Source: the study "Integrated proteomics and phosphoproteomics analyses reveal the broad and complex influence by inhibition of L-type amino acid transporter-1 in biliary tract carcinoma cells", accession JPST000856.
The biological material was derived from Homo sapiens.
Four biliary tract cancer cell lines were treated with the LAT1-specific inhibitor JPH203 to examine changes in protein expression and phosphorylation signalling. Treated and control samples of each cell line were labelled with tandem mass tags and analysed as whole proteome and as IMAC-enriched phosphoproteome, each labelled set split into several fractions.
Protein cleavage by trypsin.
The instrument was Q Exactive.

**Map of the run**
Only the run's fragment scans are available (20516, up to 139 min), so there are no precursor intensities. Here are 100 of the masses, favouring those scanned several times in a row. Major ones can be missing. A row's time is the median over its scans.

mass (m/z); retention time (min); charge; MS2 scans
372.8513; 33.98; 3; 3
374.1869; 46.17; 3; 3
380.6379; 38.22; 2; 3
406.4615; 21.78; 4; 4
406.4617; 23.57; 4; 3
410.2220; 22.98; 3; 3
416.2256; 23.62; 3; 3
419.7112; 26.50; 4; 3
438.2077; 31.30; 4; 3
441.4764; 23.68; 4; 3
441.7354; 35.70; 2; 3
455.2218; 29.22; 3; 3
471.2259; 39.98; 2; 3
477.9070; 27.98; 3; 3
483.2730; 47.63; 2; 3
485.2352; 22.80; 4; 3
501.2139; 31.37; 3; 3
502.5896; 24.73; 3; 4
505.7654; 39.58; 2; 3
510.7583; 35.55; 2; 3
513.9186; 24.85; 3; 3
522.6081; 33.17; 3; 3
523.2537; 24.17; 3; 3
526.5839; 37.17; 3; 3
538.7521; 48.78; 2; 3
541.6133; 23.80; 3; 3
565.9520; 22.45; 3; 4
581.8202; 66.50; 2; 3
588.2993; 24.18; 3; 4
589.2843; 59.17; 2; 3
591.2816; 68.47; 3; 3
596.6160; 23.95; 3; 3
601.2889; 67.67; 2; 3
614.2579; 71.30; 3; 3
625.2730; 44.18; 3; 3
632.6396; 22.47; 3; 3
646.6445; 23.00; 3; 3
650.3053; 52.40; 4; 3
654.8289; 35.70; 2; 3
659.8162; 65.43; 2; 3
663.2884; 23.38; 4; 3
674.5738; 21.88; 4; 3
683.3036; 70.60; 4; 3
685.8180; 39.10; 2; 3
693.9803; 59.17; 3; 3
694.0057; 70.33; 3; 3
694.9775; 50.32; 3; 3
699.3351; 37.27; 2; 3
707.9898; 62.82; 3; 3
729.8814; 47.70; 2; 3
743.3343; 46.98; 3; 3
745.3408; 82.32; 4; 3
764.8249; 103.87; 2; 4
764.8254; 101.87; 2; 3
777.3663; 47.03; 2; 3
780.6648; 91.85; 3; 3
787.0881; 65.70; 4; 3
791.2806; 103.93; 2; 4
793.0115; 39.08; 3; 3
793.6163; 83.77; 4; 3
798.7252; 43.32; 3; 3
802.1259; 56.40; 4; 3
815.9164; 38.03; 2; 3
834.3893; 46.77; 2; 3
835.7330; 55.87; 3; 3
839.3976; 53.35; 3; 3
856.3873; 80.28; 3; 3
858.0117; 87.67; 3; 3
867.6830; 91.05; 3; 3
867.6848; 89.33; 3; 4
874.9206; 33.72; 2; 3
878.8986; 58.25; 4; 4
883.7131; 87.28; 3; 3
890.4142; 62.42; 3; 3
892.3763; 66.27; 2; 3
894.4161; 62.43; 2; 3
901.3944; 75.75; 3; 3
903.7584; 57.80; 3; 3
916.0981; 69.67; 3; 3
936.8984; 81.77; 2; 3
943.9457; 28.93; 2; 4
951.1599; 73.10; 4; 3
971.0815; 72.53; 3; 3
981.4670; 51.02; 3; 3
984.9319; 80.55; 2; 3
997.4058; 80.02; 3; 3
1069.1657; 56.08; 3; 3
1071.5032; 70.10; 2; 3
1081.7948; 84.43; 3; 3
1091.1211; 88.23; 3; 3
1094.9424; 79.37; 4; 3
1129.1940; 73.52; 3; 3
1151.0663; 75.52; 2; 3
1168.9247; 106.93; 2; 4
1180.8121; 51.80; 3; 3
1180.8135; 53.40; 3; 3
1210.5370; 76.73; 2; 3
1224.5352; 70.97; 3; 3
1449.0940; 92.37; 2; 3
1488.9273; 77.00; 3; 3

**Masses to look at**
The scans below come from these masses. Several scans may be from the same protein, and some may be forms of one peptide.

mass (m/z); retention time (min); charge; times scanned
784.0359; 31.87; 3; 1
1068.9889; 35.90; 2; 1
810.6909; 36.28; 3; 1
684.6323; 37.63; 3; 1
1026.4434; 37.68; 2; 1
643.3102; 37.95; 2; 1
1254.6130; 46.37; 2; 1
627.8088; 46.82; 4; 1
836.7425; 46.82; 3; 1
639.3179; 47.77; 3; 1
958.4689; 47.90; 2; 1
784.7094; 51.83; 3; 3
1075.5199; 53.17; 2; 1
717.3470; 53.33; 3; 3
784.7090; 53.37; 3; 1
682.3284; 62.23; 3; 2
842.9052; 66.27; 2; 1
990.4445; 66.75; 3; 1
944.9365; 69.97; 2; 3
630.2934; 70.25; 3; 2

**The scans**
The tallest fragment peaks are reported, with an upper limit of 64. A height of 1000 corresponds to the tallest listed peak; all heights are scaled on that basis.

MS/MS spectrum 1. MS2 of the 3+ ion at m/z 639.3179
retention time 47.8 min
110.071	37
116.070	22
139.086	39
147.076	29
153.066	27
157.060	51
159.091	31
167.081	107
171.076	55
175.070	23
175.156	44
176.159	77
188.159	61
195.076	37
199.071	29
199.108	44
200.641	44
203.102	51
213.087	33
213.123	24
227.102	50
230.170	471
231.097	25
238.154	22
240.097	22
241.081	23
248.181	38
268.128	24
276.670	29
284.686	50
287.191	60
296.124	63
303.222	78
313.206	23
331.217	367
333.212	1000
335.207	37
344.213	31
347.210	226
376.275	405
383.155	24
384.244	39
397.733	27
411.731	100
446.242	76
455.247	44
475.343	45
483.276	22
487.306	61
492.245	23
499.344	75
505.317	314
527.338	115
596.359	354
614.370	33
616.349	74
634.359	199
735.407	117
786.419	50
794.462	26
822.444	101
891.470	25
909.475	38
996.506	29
Assigned peaks: 376.275 = y1 +K[TMT6plex], 505.317 = y2 +E, 634.359 = y3 +E, 735.407 = y4 +T, 822.444 = y5 +S, 909.475 = y6 +S, 996.506 = y7 +S, 331.217 = b1 +[TMT6plex]-T, 527.338 = b3 +PV, 487.306 = y2-H2O, 616.349 = y3-H2O, 596.359 = b4-H3PO4, 303.222 = a1, 499.344 = a3, 147.076 = SS-CO internal, 157.060 = SS-H2O internal, 175.070 = SS internal, 199.108 = PE-CO internal, 203.102 = TE-CO internal, 213.087 = TE-H2O internal, 227.102 = PE internal, 231.097 = TE internal, 230.170 = cleaved tag
What it could be:
1. [TMT6plex]-TPVS[Phospho]PESSSTEEK[TMT6plex] (95%)

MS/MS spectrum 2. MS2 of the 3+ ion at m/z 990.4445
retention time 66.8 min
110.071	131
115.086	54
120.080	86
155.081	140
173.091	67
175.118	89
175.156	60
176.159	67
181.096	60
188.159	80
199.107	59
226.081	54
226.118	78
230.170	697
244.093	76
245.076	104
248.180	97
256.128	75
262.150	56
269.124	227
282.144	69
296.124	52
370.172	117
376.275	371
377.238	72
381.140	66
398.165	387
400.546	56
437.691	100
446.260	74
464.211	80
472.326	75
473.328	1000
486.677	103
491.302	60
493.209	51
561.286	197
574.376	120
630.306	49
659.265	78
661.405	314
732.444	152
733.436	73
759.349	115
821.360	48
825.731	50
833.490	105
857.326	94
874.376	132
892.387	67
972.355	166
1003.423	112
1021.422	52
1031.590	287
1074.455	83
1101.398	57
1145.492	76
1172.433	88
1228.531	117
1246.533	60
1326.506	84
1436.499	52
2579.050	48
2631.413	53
Assigned peaks: 376.275 = y1 +K[TMT6plex], 473.328 = y2 +P, 574.376 = y3 +T, 661.405 = y4 +S, 732.444 = y5 +A, 833.490 = y6 +T, 1031.590 = y8 +PT, 377.238 = b1 +[TMT6plex]-F, 659.265 = b3 +S[Phospho]D, 446.260 = b2-H3PO4, 561.286 = b3-H3PO4, 857.326 = b5-H3PO4, 972.355 = b6-H3PO4, 1101.398 = b7-H3PO4, 1172.433 = b8-H3PO4, 155.081 = PG internal, 173.091 = AT internal, 181.096 = PT-H2O internal, 199.107 = PT internal, 226.081 = NE-H2O internal, 244.093 = NE internal, 245.076 = ED internal, 269.124 = PGN internal, 398.165 = PGNE internal, 120.080 = Imm-F, 230.170 = cleaved tag
What it could be:
1. [TMT6plex]-FS[Phospho]DS[Phospho]EDEAATVPGNEPTTASTPK[TMT6plex] (98%)

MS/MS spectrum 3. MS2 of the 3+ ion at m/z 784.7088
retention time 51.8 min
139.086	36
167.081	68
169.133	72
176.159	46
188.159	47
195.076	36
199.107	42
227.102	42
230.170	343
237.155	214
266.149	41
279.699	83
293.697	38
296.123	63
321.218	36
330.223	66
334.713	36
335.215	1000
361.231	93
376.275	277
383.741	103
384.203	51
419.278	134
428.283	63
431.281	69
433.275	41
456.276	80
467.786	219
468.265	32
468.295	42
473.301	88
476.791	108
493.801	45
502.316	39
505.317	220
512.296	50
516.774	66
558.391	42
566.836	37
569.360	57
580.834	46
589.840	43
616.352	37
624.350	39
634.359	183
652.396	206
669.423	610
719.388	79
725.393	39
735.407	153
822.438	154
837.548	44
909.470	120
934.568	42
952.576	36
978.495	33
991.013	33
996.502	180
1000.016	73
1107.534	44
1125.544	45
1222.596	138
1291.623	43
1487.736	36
Against scan 1, this peptide measures about 436.17 Da heavier. Recurring here: that scan's y1, y2, y3, y4, y5, y6 and y7.
Assigned peaks: 376.275 = y1 +K[TMT6plex], 505.317 = y2 +E, 634.359 = y3 +E, 735.407 = y4 +T, 822.438 = y5 +S, 909.470 = y6 +S, 996.502 = y7 +S, 1125.544 = y8 +E, 1222.596 = y9 +P, 473.301 = b2 +[TMT6plex]-SR, 237.155 = b2²⁺, 293.697 = b3²⁺ +L, 384.203 = b4²⁺ +T[Phospho], 616.352 = y3-H2O, 978.495 = y7-H2O, 1107.534 = y8-H2O, 1291.623 = y10-H3PO4, 1487.736 = y12-H3PO4, 456.276 = b2-NH3, 569.360 = b3-NH3, 669.423 = b4-H3PO4, 335.215 = b4-H3PO4²⁺, 383.741 = b5-H3PO4²⁺, 433.275 = b6-H3PO4²⁺, 516.774 = b7-H3PO4²⁺, 558.391 = a3, 199.107 = PE-CO internal, 227.102 = PE internal, 230.170 = cleaved tag
What it could be:
1. [TMT6plex]-SRLT[Phospho]PVS[Phospho]PESSSTEEK[TMT6plex] (90%)
2. [TMT6plex]-SRLT[Phospho]PVSPES[Phospho]SSTEEK[TMT6plex] (5%)

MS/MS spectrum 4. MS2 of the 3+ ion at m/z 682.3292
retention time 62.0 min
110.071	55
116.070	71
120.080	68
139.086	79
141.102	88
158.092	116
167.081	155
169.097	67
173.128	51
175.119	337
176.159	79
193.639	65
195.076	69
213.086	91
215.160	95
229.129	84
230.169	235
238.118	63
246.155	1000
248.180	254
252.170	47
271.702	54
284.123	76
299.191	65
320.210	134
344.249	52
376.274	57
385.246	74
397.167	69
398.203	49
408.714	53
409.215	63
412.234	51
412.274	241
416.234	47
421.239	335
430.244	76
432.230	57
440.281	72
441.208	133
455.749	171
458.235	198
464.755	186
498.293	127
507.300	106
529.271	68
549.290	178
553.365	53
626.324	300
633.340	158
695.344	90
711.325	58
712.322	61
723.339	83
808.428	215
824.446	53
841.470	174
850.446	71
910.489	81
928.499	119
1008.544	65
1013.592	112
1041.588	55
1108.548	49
Assigned peaks: 175.119 = y1 +R, 246.155 = y2 +A, 458.235 = y4 +PD, 529.271 = y5 +A, 626.324 = y6 +P, 397.167 = y7²⁺ +S[Phospho], 193.639 = b1²⁺ +[TMT6plex]-R, 158.092 = y1-NH3, 229.129 = y2-NH3, 441.208 = y4-NH3, 695.344 = y7-H3PO4, 808.428 = y8-H3PO4, 1008.544 = y10-H3PO4, 440.281 = b2-NH3, 553.365 = b3-NH3, 320.210 = b4-H3PO4²⁺, 841.470 = b6-H3PO4, 421.239 = b6-H3PO4²⁺, 928.499 = b7-H3PO4, 464.755 = b7-H3PO4²⁺, 1041.588 = b8-H3PO4, 141.102 = PA-CO internal, 169.097 = PA internal, 213.086 = PD internal, 284.123 = APD internal, 230.169 = cleaved tag
What it could be:
1. [TMT6plex]-RALS[Phospho]SDSILS[Phospho]PAPDAR (95%)
2. [TMT6plex]-RALSS[Phospho]DSILS[Phospho]PAPDAR (5%)

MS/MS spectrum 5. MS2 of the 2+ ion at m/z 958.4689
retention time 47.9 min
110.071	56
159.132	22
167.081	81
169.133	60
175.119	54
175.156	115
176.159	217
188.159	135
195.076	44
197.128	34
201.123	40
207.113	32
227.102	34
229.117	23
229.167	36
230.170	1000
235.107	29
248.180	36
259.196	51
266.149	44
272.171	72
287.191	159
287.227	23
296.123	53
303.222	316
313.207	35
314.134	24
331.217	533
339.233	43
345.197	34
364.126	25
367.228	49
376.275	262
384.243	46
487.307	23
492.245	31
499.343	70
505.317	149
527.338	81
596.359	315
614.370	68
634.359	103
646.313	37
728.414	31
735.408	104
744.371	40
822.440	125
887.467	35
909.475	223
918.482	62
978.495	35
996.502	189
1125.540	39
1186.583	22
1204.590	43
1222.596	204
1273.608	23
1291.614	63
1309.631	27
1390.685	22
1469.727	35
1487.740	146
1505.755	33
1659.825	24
The same neutral mass as scan 1, at another charge and at about the same time. Recurring here: that scan's b3, y1, y2, y3, y4, y5, y6 and y7.
Assigned peaks: 376.275 = y1 +K[TMT6plex], 505.317 = y2 +E, 634.359 = y3 +E, 735.408 = y4 +T, 822.440 = y5 +S, 909.475 = y6 +S, 996.502 = y7 +S, 1125.540 = y8 +E, 1222.596 = y9 +P, 331.217 = b1 +[TMT6plex]-T, 527.338 = b3 +PV, 487.307 = y2-H2O, 978.495 = y7-H2O, 1204.590 = y9-H2O, 1291.614 = y10-H3PO4, 646.313 = y10-H3PO4²⁺, 1390.685 = y11-H3PO4, 1487.740 = y12-H3PO4, 744.371 = y12-H3PO4²⁺, 596.359 = b4-H3PO4, 303.222 = a1, 499.343 = a3, 169.133 = PV-CO internal, 197.128 = PV internal, 227.102 = PE internal, 296.123 = PES-H2O internal, 314.134 = PES internal, 364.126 = PVS[Phospho] internal, 230.170 = cleaved tag
What it could be:
1. [TMT6plex]-TPVS[Phospho]PESSSTEEK[TMT6plex] (99%)

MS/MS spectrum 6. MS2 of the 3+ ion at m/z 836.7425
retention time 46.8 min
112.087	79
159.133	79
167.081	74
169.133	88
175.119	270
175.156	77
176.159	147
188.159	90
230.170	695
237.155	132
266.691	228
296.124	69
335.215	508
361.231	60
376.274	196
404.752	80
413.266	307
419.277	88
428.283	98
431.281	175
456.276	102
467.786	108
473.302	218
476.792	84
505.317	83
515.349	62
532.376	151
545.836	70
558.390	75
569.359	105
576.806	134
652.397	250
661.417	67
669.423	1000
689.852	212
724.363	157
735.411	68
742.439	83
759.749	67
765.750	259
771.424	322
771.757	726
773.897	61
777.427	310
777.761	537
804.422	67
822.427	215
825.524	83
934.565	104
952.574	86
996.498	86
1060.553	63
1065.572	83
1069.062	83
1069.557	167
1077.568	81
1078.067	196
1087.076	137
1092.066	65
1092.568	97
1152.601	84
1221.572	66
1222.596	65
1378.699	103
Against scan 3, this peptide measures about 156.10 Da heavier. Shared peaks include scan 3's y1, y2, y4, y7 and y9.
Assigned peaks: 376.274 = y1 +K[TMT6plex], 505.317 = y2 +E, 735.411 = y4 +TE, 996.498 = y7 +SSS, 1222.596 = y9 +PE, 473.302 = b2 +[TMT6plex]-RS, 237.155 = b2²⁺, 804.422 = y5-H2O, 456.276 = b2-NH3, 825.524 = b5-H3PO4, 413.266 = b5-H3PO4²⁺, 112.087 = Imm-R-NH3, 230.170 = cleaved tag
What it could be:
1. [TMT6plex]-RSRLT[Phospho]PVS[Phospho]PESSSTEEK[TMT6plex] (95%)

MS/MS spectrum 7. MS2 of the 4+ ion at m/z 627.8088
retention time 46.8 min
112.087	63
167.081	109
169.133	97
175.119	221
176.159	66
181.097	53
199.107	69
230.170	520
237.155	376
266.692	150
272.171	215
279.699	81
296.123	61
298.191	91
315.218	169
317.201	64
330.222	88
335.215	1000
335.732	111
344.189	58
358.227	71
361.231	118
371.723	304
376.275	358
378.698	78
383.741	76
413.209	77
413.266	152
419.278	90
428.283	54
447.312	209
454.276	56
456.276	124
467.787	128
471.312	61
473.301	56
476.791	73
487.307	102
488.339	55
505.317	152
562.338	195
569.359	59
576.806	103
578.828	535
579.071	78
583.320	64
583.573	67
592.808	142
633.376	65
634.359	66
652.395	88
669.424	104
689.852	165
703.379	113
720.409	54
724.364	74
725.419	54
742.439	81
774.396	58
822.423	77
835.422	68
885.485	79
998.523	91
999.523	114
The same neutral mass as scan 6, in a different charge state and at about the same time. Recurring here: that scan's b2, b2²⁺, y1 and y2.
Assigned peaks: 376.275 = y1 +K[TMT6plex], 505.317 = y2 +E, 634.359 = y3 +E, 473.301 = b2 +[TMT6plex]-RS, 237.155 = b2²⁺, 487.307 = y2-H2O, 456.276 = b2-NH3, 413.266 = b5-H3PO4²⁺, 112.087 = Imm-R-NH3, 230.170 = cleaved tag
What it could be:
1. [TMT6plex]-RSRLT[Phospho]PVS[Phospho]PESSSTEEK[TMT6plex] (65%)
2. [TMT6plex]-RSRLT[Phospho]PVSPES[Phospho]SSTEEK[TMT6plex] (5%)
3. another sequence or form (30%)

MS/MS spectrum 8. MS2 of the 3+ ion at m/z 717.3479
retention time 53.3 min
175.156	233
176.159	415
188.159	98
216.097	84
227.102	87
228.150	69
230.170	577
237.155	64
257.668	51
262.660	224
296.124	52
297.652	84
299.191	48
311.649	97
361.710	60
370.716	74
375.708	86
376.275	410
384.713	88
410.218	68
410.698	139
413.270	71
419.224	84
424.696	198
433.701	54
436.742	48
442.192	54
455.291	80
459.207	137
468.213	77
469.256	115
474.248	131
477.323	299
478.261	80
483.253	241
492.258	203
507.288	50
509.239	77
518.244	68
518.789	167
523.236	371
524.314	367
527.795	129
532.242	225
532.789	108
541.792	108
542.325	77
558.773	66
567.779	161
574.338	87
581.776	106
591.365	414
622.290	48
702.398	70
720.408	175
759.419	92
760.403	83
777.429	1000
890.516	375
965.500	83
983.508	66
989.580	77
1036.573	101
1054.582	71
Assigned peaks: 376.275 = y1 +K[TMT6plex], 477.323 = y2 +T, 591.365 = y3 +N, 720.408 = y4 +E, 777.429 = y5 +G, 890.516 = y6 +I, 989.580 = y7 +V, 574.338 = y3-NH3, 702.398 = y4-H2O, 759.419 = y5-H2O, 760.403 = y5-NH3, 455.291 = b2-H3PO4, 228.150 = b2-H3PO4²⁺, 622.290 = b3-H3PO4, 311.649 = b3-H3PO4²⁺, 424.696 = b5-H3PO4²⁺, 468.213 = b6-H3PO4²⁺, 532.242 = b7-H3PO4²⁺, 581.776 = b8-H3PO4²⁺, 216.097 = SQ internal, 227.102 = PE internal, 442.192 = PESQ internal, 230.170 = cleaved tag
What it could be:
1. [TMT6plex]-S[Phospho]RS[Phospho]PESQVIGENTK[TMT6plex] (65%)
2. [TMT6plex]-S[Phospho]RSPES[Phospho]QVIGENTK[TMT6plex] (25%)
3. [TMT6plex]-SRS[Phospho]PES[Phospho]QVIGENTK[TMT6plex] (5%)

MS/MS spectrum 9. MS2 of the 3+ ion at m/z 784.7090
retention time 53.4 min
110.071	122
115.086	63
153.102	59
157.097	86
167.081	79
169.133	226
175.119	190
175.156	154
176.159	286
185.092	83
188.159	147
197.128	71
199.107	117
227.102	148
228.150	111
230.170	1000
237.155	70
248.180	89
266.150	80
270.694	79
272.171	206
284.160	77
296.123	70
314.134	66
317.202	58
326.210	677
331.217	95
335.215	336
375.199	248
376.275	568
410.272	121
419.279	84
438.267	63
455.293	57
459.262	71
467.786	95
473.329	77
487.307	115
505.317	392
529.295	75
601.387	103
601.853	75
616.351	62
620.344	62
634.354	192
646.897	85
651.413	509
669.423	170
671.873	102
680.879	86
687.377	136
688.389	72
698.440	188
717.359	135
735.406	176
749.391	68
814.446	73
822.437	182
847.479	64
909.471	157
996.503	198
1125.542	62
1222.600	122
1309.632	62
Same precursor as scan 3, but 2 min later. The peaks in common include that scan's y2, y3, y4, y5, y6, y7, y8 and y9.
Assigned peaks: 376.275 = y1 +K[TMT6plex], 505.317 = y2 +E, 634.354 = y3 +E, 735.406 = y4 +T, 822.437 = y5 +S, 909.471 = y6 +S, 996.503 = y7 +S, 1125.542 = y8 +E, 1222.600 = y9 +P, 317.202 = b1 +[TMT6plex]-S, 237.155 = b2²⁺ +R, 487.307 = y2-H2O, 616.351 = y3-H2O, 455.293 = b2-H2O, 228.150 = b2-H2O²⁺, 669.423 = b4-H3PO4, 749.391 = b4-H2O, 335.215 = b4-H3PO4²⁺, 375.199 = b4-H2O²⁺, 296.123 = PES-H2O internal, 314.134 = PES internal, 230.170 = cleaved tag
What it could be:
1. [TMT6plex]-SRLT[Phospho]PVS[Phospho]PESSSTEEK[TMT6plex] (90%)
2. [TMT6plex]-S[Phospho]RLTPVS[Phospho]PESSSTEEK[TMT6plex] (10%)

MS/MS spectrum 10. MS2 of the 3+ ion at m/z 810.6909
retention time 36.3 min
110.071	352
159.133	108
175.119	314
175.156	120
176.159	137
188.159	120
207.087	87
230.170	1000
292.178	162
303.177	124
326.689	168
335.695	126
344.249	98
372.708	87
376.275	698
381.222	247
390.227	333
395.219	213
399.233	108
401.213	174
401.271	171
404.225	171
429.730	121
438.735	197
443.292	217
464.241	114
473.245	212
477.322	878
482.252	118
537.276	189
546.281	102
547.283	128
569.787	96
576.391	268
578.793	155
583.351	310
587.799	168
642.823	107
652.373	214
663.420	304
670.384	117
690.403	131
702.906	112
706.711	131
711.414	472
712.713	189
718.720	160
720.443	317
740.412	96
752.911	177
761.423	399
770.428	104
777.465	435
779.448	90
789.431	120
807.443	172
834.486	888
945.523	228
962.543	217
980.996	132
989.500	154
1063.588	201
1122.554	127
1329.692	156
Assigned peaks: 376.275 = y1 +K[TMT6plex], 477.322 = y2 +T, 576.391 = y3 +V, 663.420 = y4 +S, 720.443 = y5 +G, 777.465 = y6 +G, 834.486 = y7 +G, 962.543 = y8 +Q, 1063.588 = y9 +T, 443.292 = b2 +[TMT6plex]-GR, 945.523 = y8-NH3, 583.351 = b4-H3PO4, 292.178 = b4-H3PO4²⁺, 670.384 = b5-H3PO4, 335.695 = b5-H3PO4²⁺, 807.443 = b6-H3PO4, 404.225 = b6-H3PO4²⁺, 110.071 = Imm-H, 230.170 = cleaved tag
What it could be:
1. [TMT6plex]-GRAS[Phospho]SHS[Phospho]S[Phospho]QTQGGGSVTK[TMT6plex] (80%)
2. [TMT6plex]-GRAS[Phospho]SHS[Phospho]SQT[Phospho]QGGGSVTK[TMT6plex] (5%)
3. [TMT6plex]-GRASS[Phospho]HS[Phospho]S[Phospho]QTQGGGSVTK[TMT6plex] (5%)

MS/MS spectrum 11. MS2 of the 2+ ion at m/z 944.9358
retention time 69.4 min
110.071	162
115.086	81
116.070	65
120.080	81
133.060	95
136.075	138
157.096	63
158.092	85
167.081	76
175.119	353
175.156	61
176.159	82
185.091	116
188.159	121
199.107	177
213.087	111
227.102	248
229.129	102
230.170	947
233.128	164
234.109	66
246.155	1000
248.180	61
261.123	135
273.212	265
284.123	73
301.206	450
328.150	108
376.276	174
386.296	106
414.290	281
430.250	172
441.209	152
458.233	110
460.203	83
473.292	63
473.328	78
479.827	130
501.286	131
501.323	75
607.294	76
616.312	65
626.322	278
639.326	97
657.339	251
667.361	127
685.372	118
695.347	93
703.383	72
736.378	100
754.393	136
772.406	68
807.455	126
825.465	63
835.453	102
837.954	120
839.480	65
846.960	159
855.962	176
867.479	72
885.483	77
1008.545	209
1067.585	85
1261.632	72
Compared with scan 4, the neutral mass is about 156.11 Da lighter. The peaks in common include that scan's y1, y2, y4 and y6.
Assigned peaks: 175.119 = y1 +R, 246.155 = y2 +A, 458.233 = y4 +PD, 626.322 = y6 +PA, 301.206 = b1 +[TMT6plex]-A, 414.290 = b2 +L, 501.323 = b3 +S, 158.092 = y1-NH3, 229.129 = y2-NH3, 441.209 = y4-NH3, 695.347 = y7-H3PO4, 1008.545 = y10-H3PO4, 685.372 = b5-H3PO4, 772.406 = b6-H3PO4, 885.483 = b7-H3PO4, 273.212 = a1, 386.296 = a2, 473.328 = a3, 284.123 = APD internal, 230.170 = cleaved tag
What it could be:
1. [TMT6plex]-ALSS[Phospho]DSILS[Phospho]PAPDAR (75%)
2. [TMT6plex]-ALSSDS[Phospho]ILS[Phospho]PAPDAR (20%)

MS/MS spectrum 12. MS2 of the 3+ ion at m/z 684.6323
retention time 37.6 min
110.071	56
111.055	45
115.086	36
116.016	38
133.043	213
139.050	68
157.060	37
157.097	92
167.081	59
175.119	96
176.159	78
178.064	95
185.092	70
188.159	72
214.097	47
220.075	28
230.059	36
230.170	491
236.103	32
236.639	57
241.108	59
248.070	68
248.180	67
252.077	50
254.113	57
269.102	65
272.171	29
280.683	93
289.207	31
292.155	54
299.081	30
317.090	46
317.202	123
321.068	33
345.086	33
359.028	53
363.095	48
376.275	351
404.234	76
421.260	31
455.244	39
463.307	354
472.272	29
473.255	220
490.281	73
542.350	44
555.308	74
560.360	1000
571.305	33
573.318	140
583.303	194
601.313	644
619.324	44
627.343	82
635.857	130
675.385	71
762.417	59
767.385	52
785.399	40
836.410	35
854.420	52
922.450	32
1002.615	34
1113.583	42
Assigned peaks: 376.275 = y1 +K[TMT6plex], 463.307 = y2 +S, 560.360 = y3 +P, 280.683 = y3²⁺, 675.385 = y4 +D, 762.417 = y5 +S, 922.450 = y6 +C[Carbamidomethyl], 317.202 = b1 +[TMT6plex]-S, 404.234 = b2 +S, 619.324 = b4 +SQ, 542.350 = y3-H2O, 272.171 = y3-NH3²⁺, 473.255 = b3-H2O, 601.313 = b4-H2O, 785.399 = b6-H3PO4, 289.207 = a1, 157.097 = PS-CO internal, 167.081 = PS-H2O internal, 185.092 = PS internal, 220.075 = SC[Carbamidomethyl]-CO internal, 230.059 = SC[Carbamidomethyl]-H2O internal, 248.070 = SC[Carbamidomethyl] internal, 321.068 = C[Carbamidomethyl]C[Carbamidomethyl] internal, 345.086 = C[Carbamidomethyl]SD-H2O internal, 363.095 = C[Carbamidomethyl]SD internal, 133.043 = Imm-C(cam), 230.170 = cleaved tag
What it could be:
1. [TMT6plex]-SSSQPS[Phospho]SC[Carbamidomethyl]C[Carbamidomethyl]SDPSK[TMT6plex] (55%)
2. [TMT6plex]-SSSQPSS[Phospho]C[Carbamidomethyl]C[Carbamidomethyl]SDPSK[TMT6plex] (30%)
3. [TMT6plex]-SSS[Phospho]QPSSC[Carbamidomethyl]C[Carbamidomethyl]SDPSK[TMT6plex] (10%)

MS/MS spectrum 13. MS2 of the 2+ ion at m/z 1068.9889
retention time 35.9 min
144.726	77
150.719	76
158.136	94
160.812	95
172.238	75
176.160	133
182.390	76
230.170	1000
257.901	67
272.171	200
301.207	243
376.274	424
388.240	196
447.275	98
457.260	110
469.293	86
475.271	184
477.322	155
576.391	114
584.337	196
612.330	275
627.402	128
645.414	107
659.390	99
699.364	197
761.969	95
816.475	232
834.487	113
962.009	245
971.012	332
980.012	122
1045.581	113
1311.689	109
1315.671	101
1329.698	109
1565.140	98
Assigned peaks: 376.274 = y1 +K[TMT6plex], 477.322 = y2 +T, 576.391 = y3 +V, 301.207 = b1 +[TMT6plex]-A, 388.240 = b2 +S, 475.271 = b3 +S, 612.330 = b4 +H, 699.364 = b5 +S, 645.414 = y4-H3PO4, 816.475 = y7-H3PO4, 1045.581 = y9-H3PO4, 457.260 = b3-H2O, 447.275 = a3, 584.337 = a4, 230.170 = cleaved tag
What it could be:
1. [TMT6plex]-ASSHSS[Phospho]QTQGGGS[Phospho]VTK[TMT6plex] (85%)
2. [TMT6plex]-ASSHSS[Phospho]QT[Phospho]QGGGSVTK[TMT6plex] (5%)

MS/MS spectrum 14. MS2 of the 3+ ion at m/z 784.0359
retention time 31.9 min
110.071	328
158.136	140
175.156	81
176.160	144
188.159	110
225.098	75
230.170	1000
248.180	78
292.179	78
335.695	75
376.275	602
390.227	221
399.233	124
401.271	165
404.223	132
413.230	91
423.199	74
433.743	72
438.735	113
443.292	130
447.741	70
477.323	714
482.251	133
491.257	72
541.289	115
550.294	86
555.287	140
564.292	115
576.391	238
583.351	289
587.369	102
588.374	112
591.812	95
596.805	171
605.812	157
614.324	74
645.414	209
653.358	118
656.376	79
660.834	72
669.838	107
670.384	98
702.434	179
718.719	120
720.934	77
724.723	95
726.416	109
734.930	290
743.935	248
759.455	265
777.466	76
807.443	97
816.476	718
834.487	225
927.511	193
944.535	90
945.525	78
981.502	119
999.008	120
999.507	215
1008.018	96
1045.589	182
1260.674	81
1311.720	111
Compared with scan 13, this peptide measures about 213.12 Da heavier. The peaks in common include that scan's y1, y2 and y3.
Assigned peaks: 376.275 = y1 +K[TMT6plex], 477.323 = y2 +T, 576.391 = y3 +V, 443.292 = b2 +[TMT6plex]-GR, 645.414 = y4-H3PO4, 702.434 = y5-H3PO4, 759.455 = y6-H3PO4, 816.476 = y7-H3PO4, 944.535 = y8-H3PO4, 1045.589 = y9-H3PO4, 1260.674 = y11-H3PO4, 583.351 = b4-H3PO4, 292.179 = b4-H3PO4²⁺, 670.384 = b5-H3PO4, 335.695 = b5-H3PO4²⁺, 807.443 = b6-H3PO4, 404.223 = b6-H3PO4²⁺, 447.741 = b7-H3PO4²⁺, 981.502 = b8-H3PO4, 491.257 = b8-H3PO4²⁺, 555.287 = b9-H3PO4²⁺, 605.812 = b10-H3PO4²⁺, 669.838 = b11-H3PO4²⁺, 225.098 = SH internal, 110.071 = Imm-H, 230.170 = cleaved tag
What it could be:
1. [TMT6plex]-GRAS[Phospho]SHSSQTQGGGS[Phospho]VTK[TMT6plex] (95%)

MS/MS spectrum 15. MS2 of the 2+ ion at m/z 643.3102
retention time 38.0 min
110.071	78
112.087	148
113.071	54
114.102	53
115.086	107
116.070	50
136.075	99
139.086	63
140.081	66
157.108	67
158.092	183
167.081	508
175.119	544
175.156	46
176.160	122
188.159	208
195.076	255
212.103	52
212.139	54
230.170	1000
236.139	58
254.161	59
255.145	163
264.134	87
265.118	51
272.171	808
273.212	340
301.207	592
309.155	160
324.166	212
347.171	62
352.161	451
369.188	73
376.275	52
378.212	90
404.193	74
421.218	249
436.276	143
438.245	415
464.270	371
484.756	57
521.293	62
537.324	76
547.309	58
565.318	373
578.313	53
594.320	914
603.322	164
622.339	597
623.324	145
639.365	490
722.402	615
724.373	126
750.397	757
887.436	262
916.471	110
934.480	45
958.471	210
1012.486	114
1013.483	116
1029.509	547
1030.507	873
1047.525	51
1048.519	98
Assigned peaks: 175.119 = y1 +R, 272.171 = y2 +P, 301.207 = b1 +[TMT6plex]-A, 464.270 = b2 +Y, 565.318 = b3 +T, 622.339 = b4 +G, 750.397 = b5 +Q, 157.108 = y1-H2O, 158.092 = y1-NH3, 254.161 = y2-H2O, 255.145 = y2-NH3, 438.245 = y4-H3PO4, 623.324 = y6-H3PO4, 724.373 = y7-H3PO4, 887.436 = y8-H3PO4, 547.309 = b3-H2O, 916.471 = b7-H3PO4, 273.212 = a1, 436.276 = a2, 537.324 = a3, 722.402 = a5, 594.320 = parent-H3PO4²⁺, 265.118 = YT internal, 112.087 = Imm-R-NH3, 136.075 = Imm-Y, 230.170 = cleaved tag
What it could be:
1. [TMT6plex]-AYTGQPS[Phospho]PR (99%)

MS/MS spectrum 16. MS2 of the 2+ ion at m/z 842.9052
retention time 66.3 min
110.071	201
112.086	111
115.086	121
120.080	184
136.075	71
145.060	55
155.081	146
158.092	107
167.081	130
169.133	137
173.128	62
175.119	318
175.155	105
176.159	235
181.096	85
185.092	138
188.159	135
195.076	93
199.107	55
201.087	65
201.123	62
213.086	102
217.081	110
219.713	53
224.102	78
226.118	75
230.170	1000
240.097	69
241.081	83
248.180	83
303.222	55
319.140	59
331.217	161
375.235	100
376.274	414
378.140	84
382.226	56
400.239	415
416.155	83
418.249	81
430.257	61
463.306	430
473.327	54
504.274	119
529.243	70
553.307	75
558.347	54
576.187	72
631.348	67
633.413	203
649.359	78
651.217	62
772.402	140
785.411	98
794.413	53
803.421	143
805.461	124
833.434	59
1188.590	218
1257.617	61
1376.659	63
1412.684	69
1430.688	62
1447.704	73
Assigned peaks: 175.119 = y1 +R, 375.235 = y3 +LS, 504.274 = y4 +E, 331.217 = b1 +[TMT6plex]-T, 418.249 = b2 +S, 772.402 = b5 +PQE, 158.092 = y1-NH3, 400.239 = b2-H2O, 303.222 = a1, 112.086 = Imm-R-NH3, 230.170 = cleaved tag
What it could be:
1. [TMT6plex]-TSPQELS[Phospho]EELSR (90%)
2. [TMT6plex]-TS[Phospho]PQELSEELSR (5%)

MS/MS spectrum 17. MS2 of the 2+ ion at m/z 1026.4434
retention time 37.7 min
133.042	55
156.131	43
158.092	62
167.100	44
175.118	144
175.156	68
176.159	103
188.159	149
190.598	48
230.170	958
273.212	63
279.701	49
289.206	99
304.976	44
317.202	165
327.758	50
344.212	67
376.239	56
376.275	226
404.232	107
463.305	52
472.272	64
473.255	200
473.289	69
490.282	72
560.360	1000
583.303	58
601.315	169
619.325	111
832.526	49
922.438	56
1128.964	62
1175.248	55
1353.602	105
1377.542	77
Assigned peaks: 376.275 = y1 +K[TMT6plex], 463.305 = y2 +S, 560.360 = y3 +P, 922.438 = y6 +C[Carbamidomethyl]SD, 1353.602 = y10, 317.202 = b1 +[TMT6plex]-S, 404.232 = b2 +S, 473.255 = b3-H3PO4, 601.315 = b4-H3PO4, 289.206 = a1, 376.239 = a2, 133.042 = Imm-C(cam), 230.170 = cleaved tag
What it could be:
1. [TMT6plex]-SSS[Phospho]QPSSC[Carbamidomethyl]C[Carbamidomethyl]SDPSK[TMT6plex] (50%)
2. [TMT6plex]-SSSQPS[Phospho]SC[Carbamidomethyl]C[Carbamidomethyl]SDPSK[TMT6plex] (25%)
3. [TMT6plex]-SSSQPSS[Phospho]C[Carbamidomethyl]C[Carbamidomethyl]SDPSK[TMT6plex] (20%)

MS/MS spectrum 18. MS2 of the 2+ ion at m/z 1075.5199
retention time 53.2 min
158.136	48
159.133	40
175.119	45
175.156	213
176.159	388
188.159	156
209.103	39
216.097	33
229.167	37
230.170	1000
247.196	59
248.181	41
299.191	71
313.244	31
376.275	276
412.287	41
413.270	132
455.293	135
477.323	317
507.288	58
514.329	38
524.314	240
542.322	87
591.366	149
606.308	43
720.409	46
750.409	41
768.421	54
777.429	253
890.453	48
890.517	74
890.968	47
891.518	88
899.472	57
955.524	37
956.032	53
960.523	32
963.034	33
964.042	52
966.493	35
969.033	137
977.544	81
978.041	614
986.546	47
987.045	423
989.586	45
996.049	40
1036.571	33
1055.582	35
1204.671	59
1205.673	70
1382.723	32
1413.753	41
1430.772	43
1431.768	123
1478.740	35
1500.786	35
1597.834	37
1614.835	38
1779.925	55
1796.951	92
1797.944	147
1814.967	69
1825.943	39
Assigned peaks: 376.275 = y1 +K[TMT6plex], 477.323 = y2 +T, 591.366 = y3 +N, 720.409 = y4 +E, 777.429 = y5 +G, 890.517 = y6 +I, 989.586 = y7 +V, 1204.671 = y9 +SQ, 1430.772 = y11 +PE, 1413.753 = y11-NH3, 455.293 = b2-H3PO4, 230.170 = cleaved tag, 1205.673 = y9 isotope
What it could be:
1. [TMT6plex]-S[Phospho]RS[Phospho]PESQVIGENTK[TMT6plex] (70%)
2. [TMT6plex]-S[Phospho]RSPES[Phospho]QVIGENTK[TMT6plex] (20%)
3. [TMT6plex]-SRS[Phospho]PES[Phospho]QVIGENTK[TMT6plex] (5%)

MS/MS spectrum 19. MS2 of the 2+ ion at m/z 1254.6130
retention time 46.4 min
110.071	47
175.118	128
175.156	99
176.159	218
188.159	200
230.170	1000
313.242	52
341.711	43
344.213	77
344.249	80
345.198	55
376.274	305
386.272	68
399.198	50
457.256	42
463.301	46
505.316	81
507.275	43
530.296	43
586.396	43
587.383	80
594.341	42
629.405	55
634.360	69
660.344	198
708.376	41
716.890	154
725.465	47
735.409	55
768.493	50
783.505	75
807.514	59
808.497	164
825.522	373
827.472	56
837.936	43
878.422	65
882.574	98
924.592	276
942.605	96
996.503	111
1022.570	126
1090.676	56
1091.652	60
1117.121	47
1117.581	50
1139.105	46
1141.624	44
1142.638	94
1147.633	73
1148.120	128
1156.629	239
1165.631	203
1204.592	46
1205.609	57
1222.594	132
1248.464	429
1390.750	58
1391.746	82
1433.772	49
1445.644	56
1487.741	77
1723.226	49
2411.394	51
The same neutral mass as scan 6, at another charge and at about the same time. The peaks in common include scan 6's y1, y2, y4, y7 and y9.
Assigned peaks: 376.274 = y1 +K[TMT6plex], 505.316 = y2 +E, 634.360 = y3 +E, 735.409 = y4 +T, 996.503 = y7 +SSS, 1222.594 = y9 +PE, 386.272 = b1 +[TMT6plex]-R, 629.405 = b3 +SR, 1204.592 = y9-H2O, 1487.741 = y12-H3PO4, 725.465 = b4-NH3, 825.522 = b5-H3PO4, 1205.609 = parent-H3PO4²⁺, 230.170 = cleaved tag
What it could be:
1. [TMT6plex]-RSRLT[Phospho]PVS[Phospho]PESSSTEEK[TMT6plex] (95%)

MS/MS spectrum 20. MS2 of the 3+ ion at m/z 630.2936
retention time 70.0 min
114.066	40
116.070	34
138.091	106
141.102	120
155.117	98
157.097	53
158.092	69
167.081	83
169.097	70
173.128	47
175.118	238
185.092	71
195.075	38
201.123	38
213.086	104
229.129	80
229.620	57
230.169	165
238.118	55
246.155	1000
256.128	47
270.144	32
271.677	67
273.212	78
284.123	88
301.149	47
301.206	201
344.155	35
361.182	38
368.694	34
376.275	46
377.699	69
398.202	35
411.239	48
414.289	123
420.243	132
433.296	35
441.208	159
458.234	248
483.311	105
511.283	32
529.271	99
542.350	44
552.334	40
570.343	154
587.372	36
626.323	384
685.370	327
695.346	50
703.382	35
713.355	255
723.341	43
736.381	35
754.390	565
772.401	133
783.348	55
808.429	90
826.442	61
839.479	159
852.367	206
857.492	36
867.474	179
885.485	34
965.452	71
Assigned peaks: 175.118 = y1 +R, 246.155 = y2 +A, 361.182 = y3 +D, 458.234 = y4 +P, 229.620 = y4²⁺, 529.271 = y5 +A, 626.323 = y6 +P, 713.355 = y7 +S, 826.442 = y8 +L, 301.206 = b1 +[TMT6plex]-A, 414.289 = b2 +L, 783.348 = b5 +S[Phospho]SD, 158.092 = y1-NH3, 229.129 = y2-NH3, 344.155 = y3-NH3, 441.208 = y4-NH3, 695.346 = y7-H2O, 808.429 = y8-H2O, 483.311 = b3-H3PO4, 570.343 = b4-H3PO4, 685.370 = b5-H3PO4, 852.367 = b6-H3PO4, 965.452 = b7-H3PO4, 273.212 = a1, 141.102 = PA-CO internal, 157.097 = SP-CO internal, 167.081 = SP-H2O internal, 169.097 = PA internal, 173.128 = LS-CO internal, 185.092 = SP internal, 201.123 = LS internal, 213.086 = PD internal, 238.118 = SPA-H2O internal, 256.128 = SPA internal, 284.123 = APD internal, 230.169 = cleaved tag
What it could be:
1. [TMT6plex]-ALS[Phospho]SDS[Phospho]ILSPAPDAR (40%)
2. [TMT6plex]-ALS[Phospho]SDSILS[Phospho]PAPDAR (30%)
3. [TMT6plex]-ALSS[Phospho]DS[Phospho]ILSPAPDAR (15%)
4. [TMT6plex]-ALSS[Phospho]DSILS[Phospho]PAPDAR (10%)

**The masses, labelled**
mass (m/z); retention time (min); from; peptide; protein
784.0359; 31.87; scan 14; [TMT6plex]-GRAS[Phospho]SHSSQTQGGGS[Phospho]VTK[TMT6plex]; LMNA
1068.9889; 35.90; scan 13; [TMT6plex]-ASSHSS[Phospho]QTQGGGS[Phospho]VTK[TMT6plex] (site uncertain); LMNA
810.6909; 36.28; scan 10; [TMT6plex]-GRAS[Phospho]SHS[Phospho]S[Phospho]QTQGGGSVTK[TMT6plex] (site uncertain); LMNA
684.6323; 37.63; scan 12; [TMT6plex]-SSSQPS[Phospho]SC[Carbamidomethyl]C[Carbamidomethyl]SDPSK[TMT6plex] (site uncertain); SQSTM1
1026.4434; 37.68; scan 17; [TMT6plex]-SSS[Phospho]QPSSC[Carbamidomethyl]C[Carbamidomethyl]SDPSK[TMT6plex] (site uncertain); SQSTM1
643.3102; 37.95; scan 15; [TMT6plex]-AYTGQPS[Phospho]PR; MISP
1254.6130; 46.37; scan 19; [TMT6plex]-RSRLT[Phospho]PVS[Phospho]PESSSTEEK[TMT6plex]; SQSTM1
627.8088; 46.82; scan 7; [TMT6plex]-RSRLT[Phospho]PVS[Phospho]PESSSTEEK[TMT6plex] (uncertain); SQSTM1, if the peptide is right
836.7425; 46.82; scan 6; [TMT6plex]-RSRLT[Phospho]PVS[Phospho]PESSSTEEK[TMT6plex]; SQSTM1
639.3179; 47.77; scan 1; [TMT6plex]-TPVS[Phospho]PESSSTEEK[TMT6plex]; SQSTM1
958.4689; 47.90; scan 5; [TMT6plex]-TPVS[Phospho]PESSSTEEK[TMT6plex]; SQSTM1
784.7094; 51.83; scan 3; [TMT6plex]-SRLT[Phospho]PVS[Phospho]PESSSTEEK[TMT6plex] (site uncertain); SQSTM1
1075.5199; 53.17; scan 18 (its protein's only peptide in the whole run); [TMT6plex]-S[Phospho]RS[Phospho]PESQVIGENTK[TMT6plex] (site uncertain); ZRANB2 (rests on one peptide)
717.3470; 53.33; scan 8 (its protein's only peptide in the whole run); [TMT6plex]-S[Phospho]RS[Phospho]PESQVIGENTK[TMT6plex] (site uncertain); ZRANB2 (rests on one peptide)
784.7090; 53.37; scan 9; [TMT6plex]-SRLT[Phospho]PVS[Phospho]PESSSTEEK[TMT6plex] (site uncertain); SQSTM1
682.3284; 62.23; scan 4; [TMT6plex]-RALS[Phospho]SDSILS[Phospho]PAPDAR (site uncertain); MISP
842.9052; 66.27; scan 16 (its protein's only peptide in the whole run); [TMT6plex]-TSPQELS[Phospho]EELSR (site uncertain); NEDD4L (rests on one peptide)
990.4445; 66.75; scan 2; [TMT6plex]-FS[Phospho]DS[Phospho]EDEAATVPGNEPTTASTPK[TMT6plex]; REXO1
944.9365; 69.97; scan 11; [TMT6plex]-ALSS[Phospho]DSILS[Phospho]PAPDAR (site uncertain); MISP
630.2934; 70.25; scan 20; [TMT6plex]-ALS[Phospho]SDS[Phospho]ILSPAPDAR (site uncertain); MISP

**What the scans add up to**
- Scans 1, 3, 5, 6, 9, 12, 17 and 19: 4 peptides of Sequestosome-1 (SQSTM1, Q13501). These scans cover residues 265-295 of its 440 residues. Scan 7 may belong here too.
- Scans 4, 11, 15 and 20: 3 peptides of Mitotic interactor and substrate of PLK1 (MISP, Q8IVT2). These scans cover residues 72-80 and 391-406 of its 679 residues.
- Scans 10, 13 and 14: 2 peptides of Prelamin-A/C (LMNA, P02545). These scans cover residues 400-417 of its 664 residues.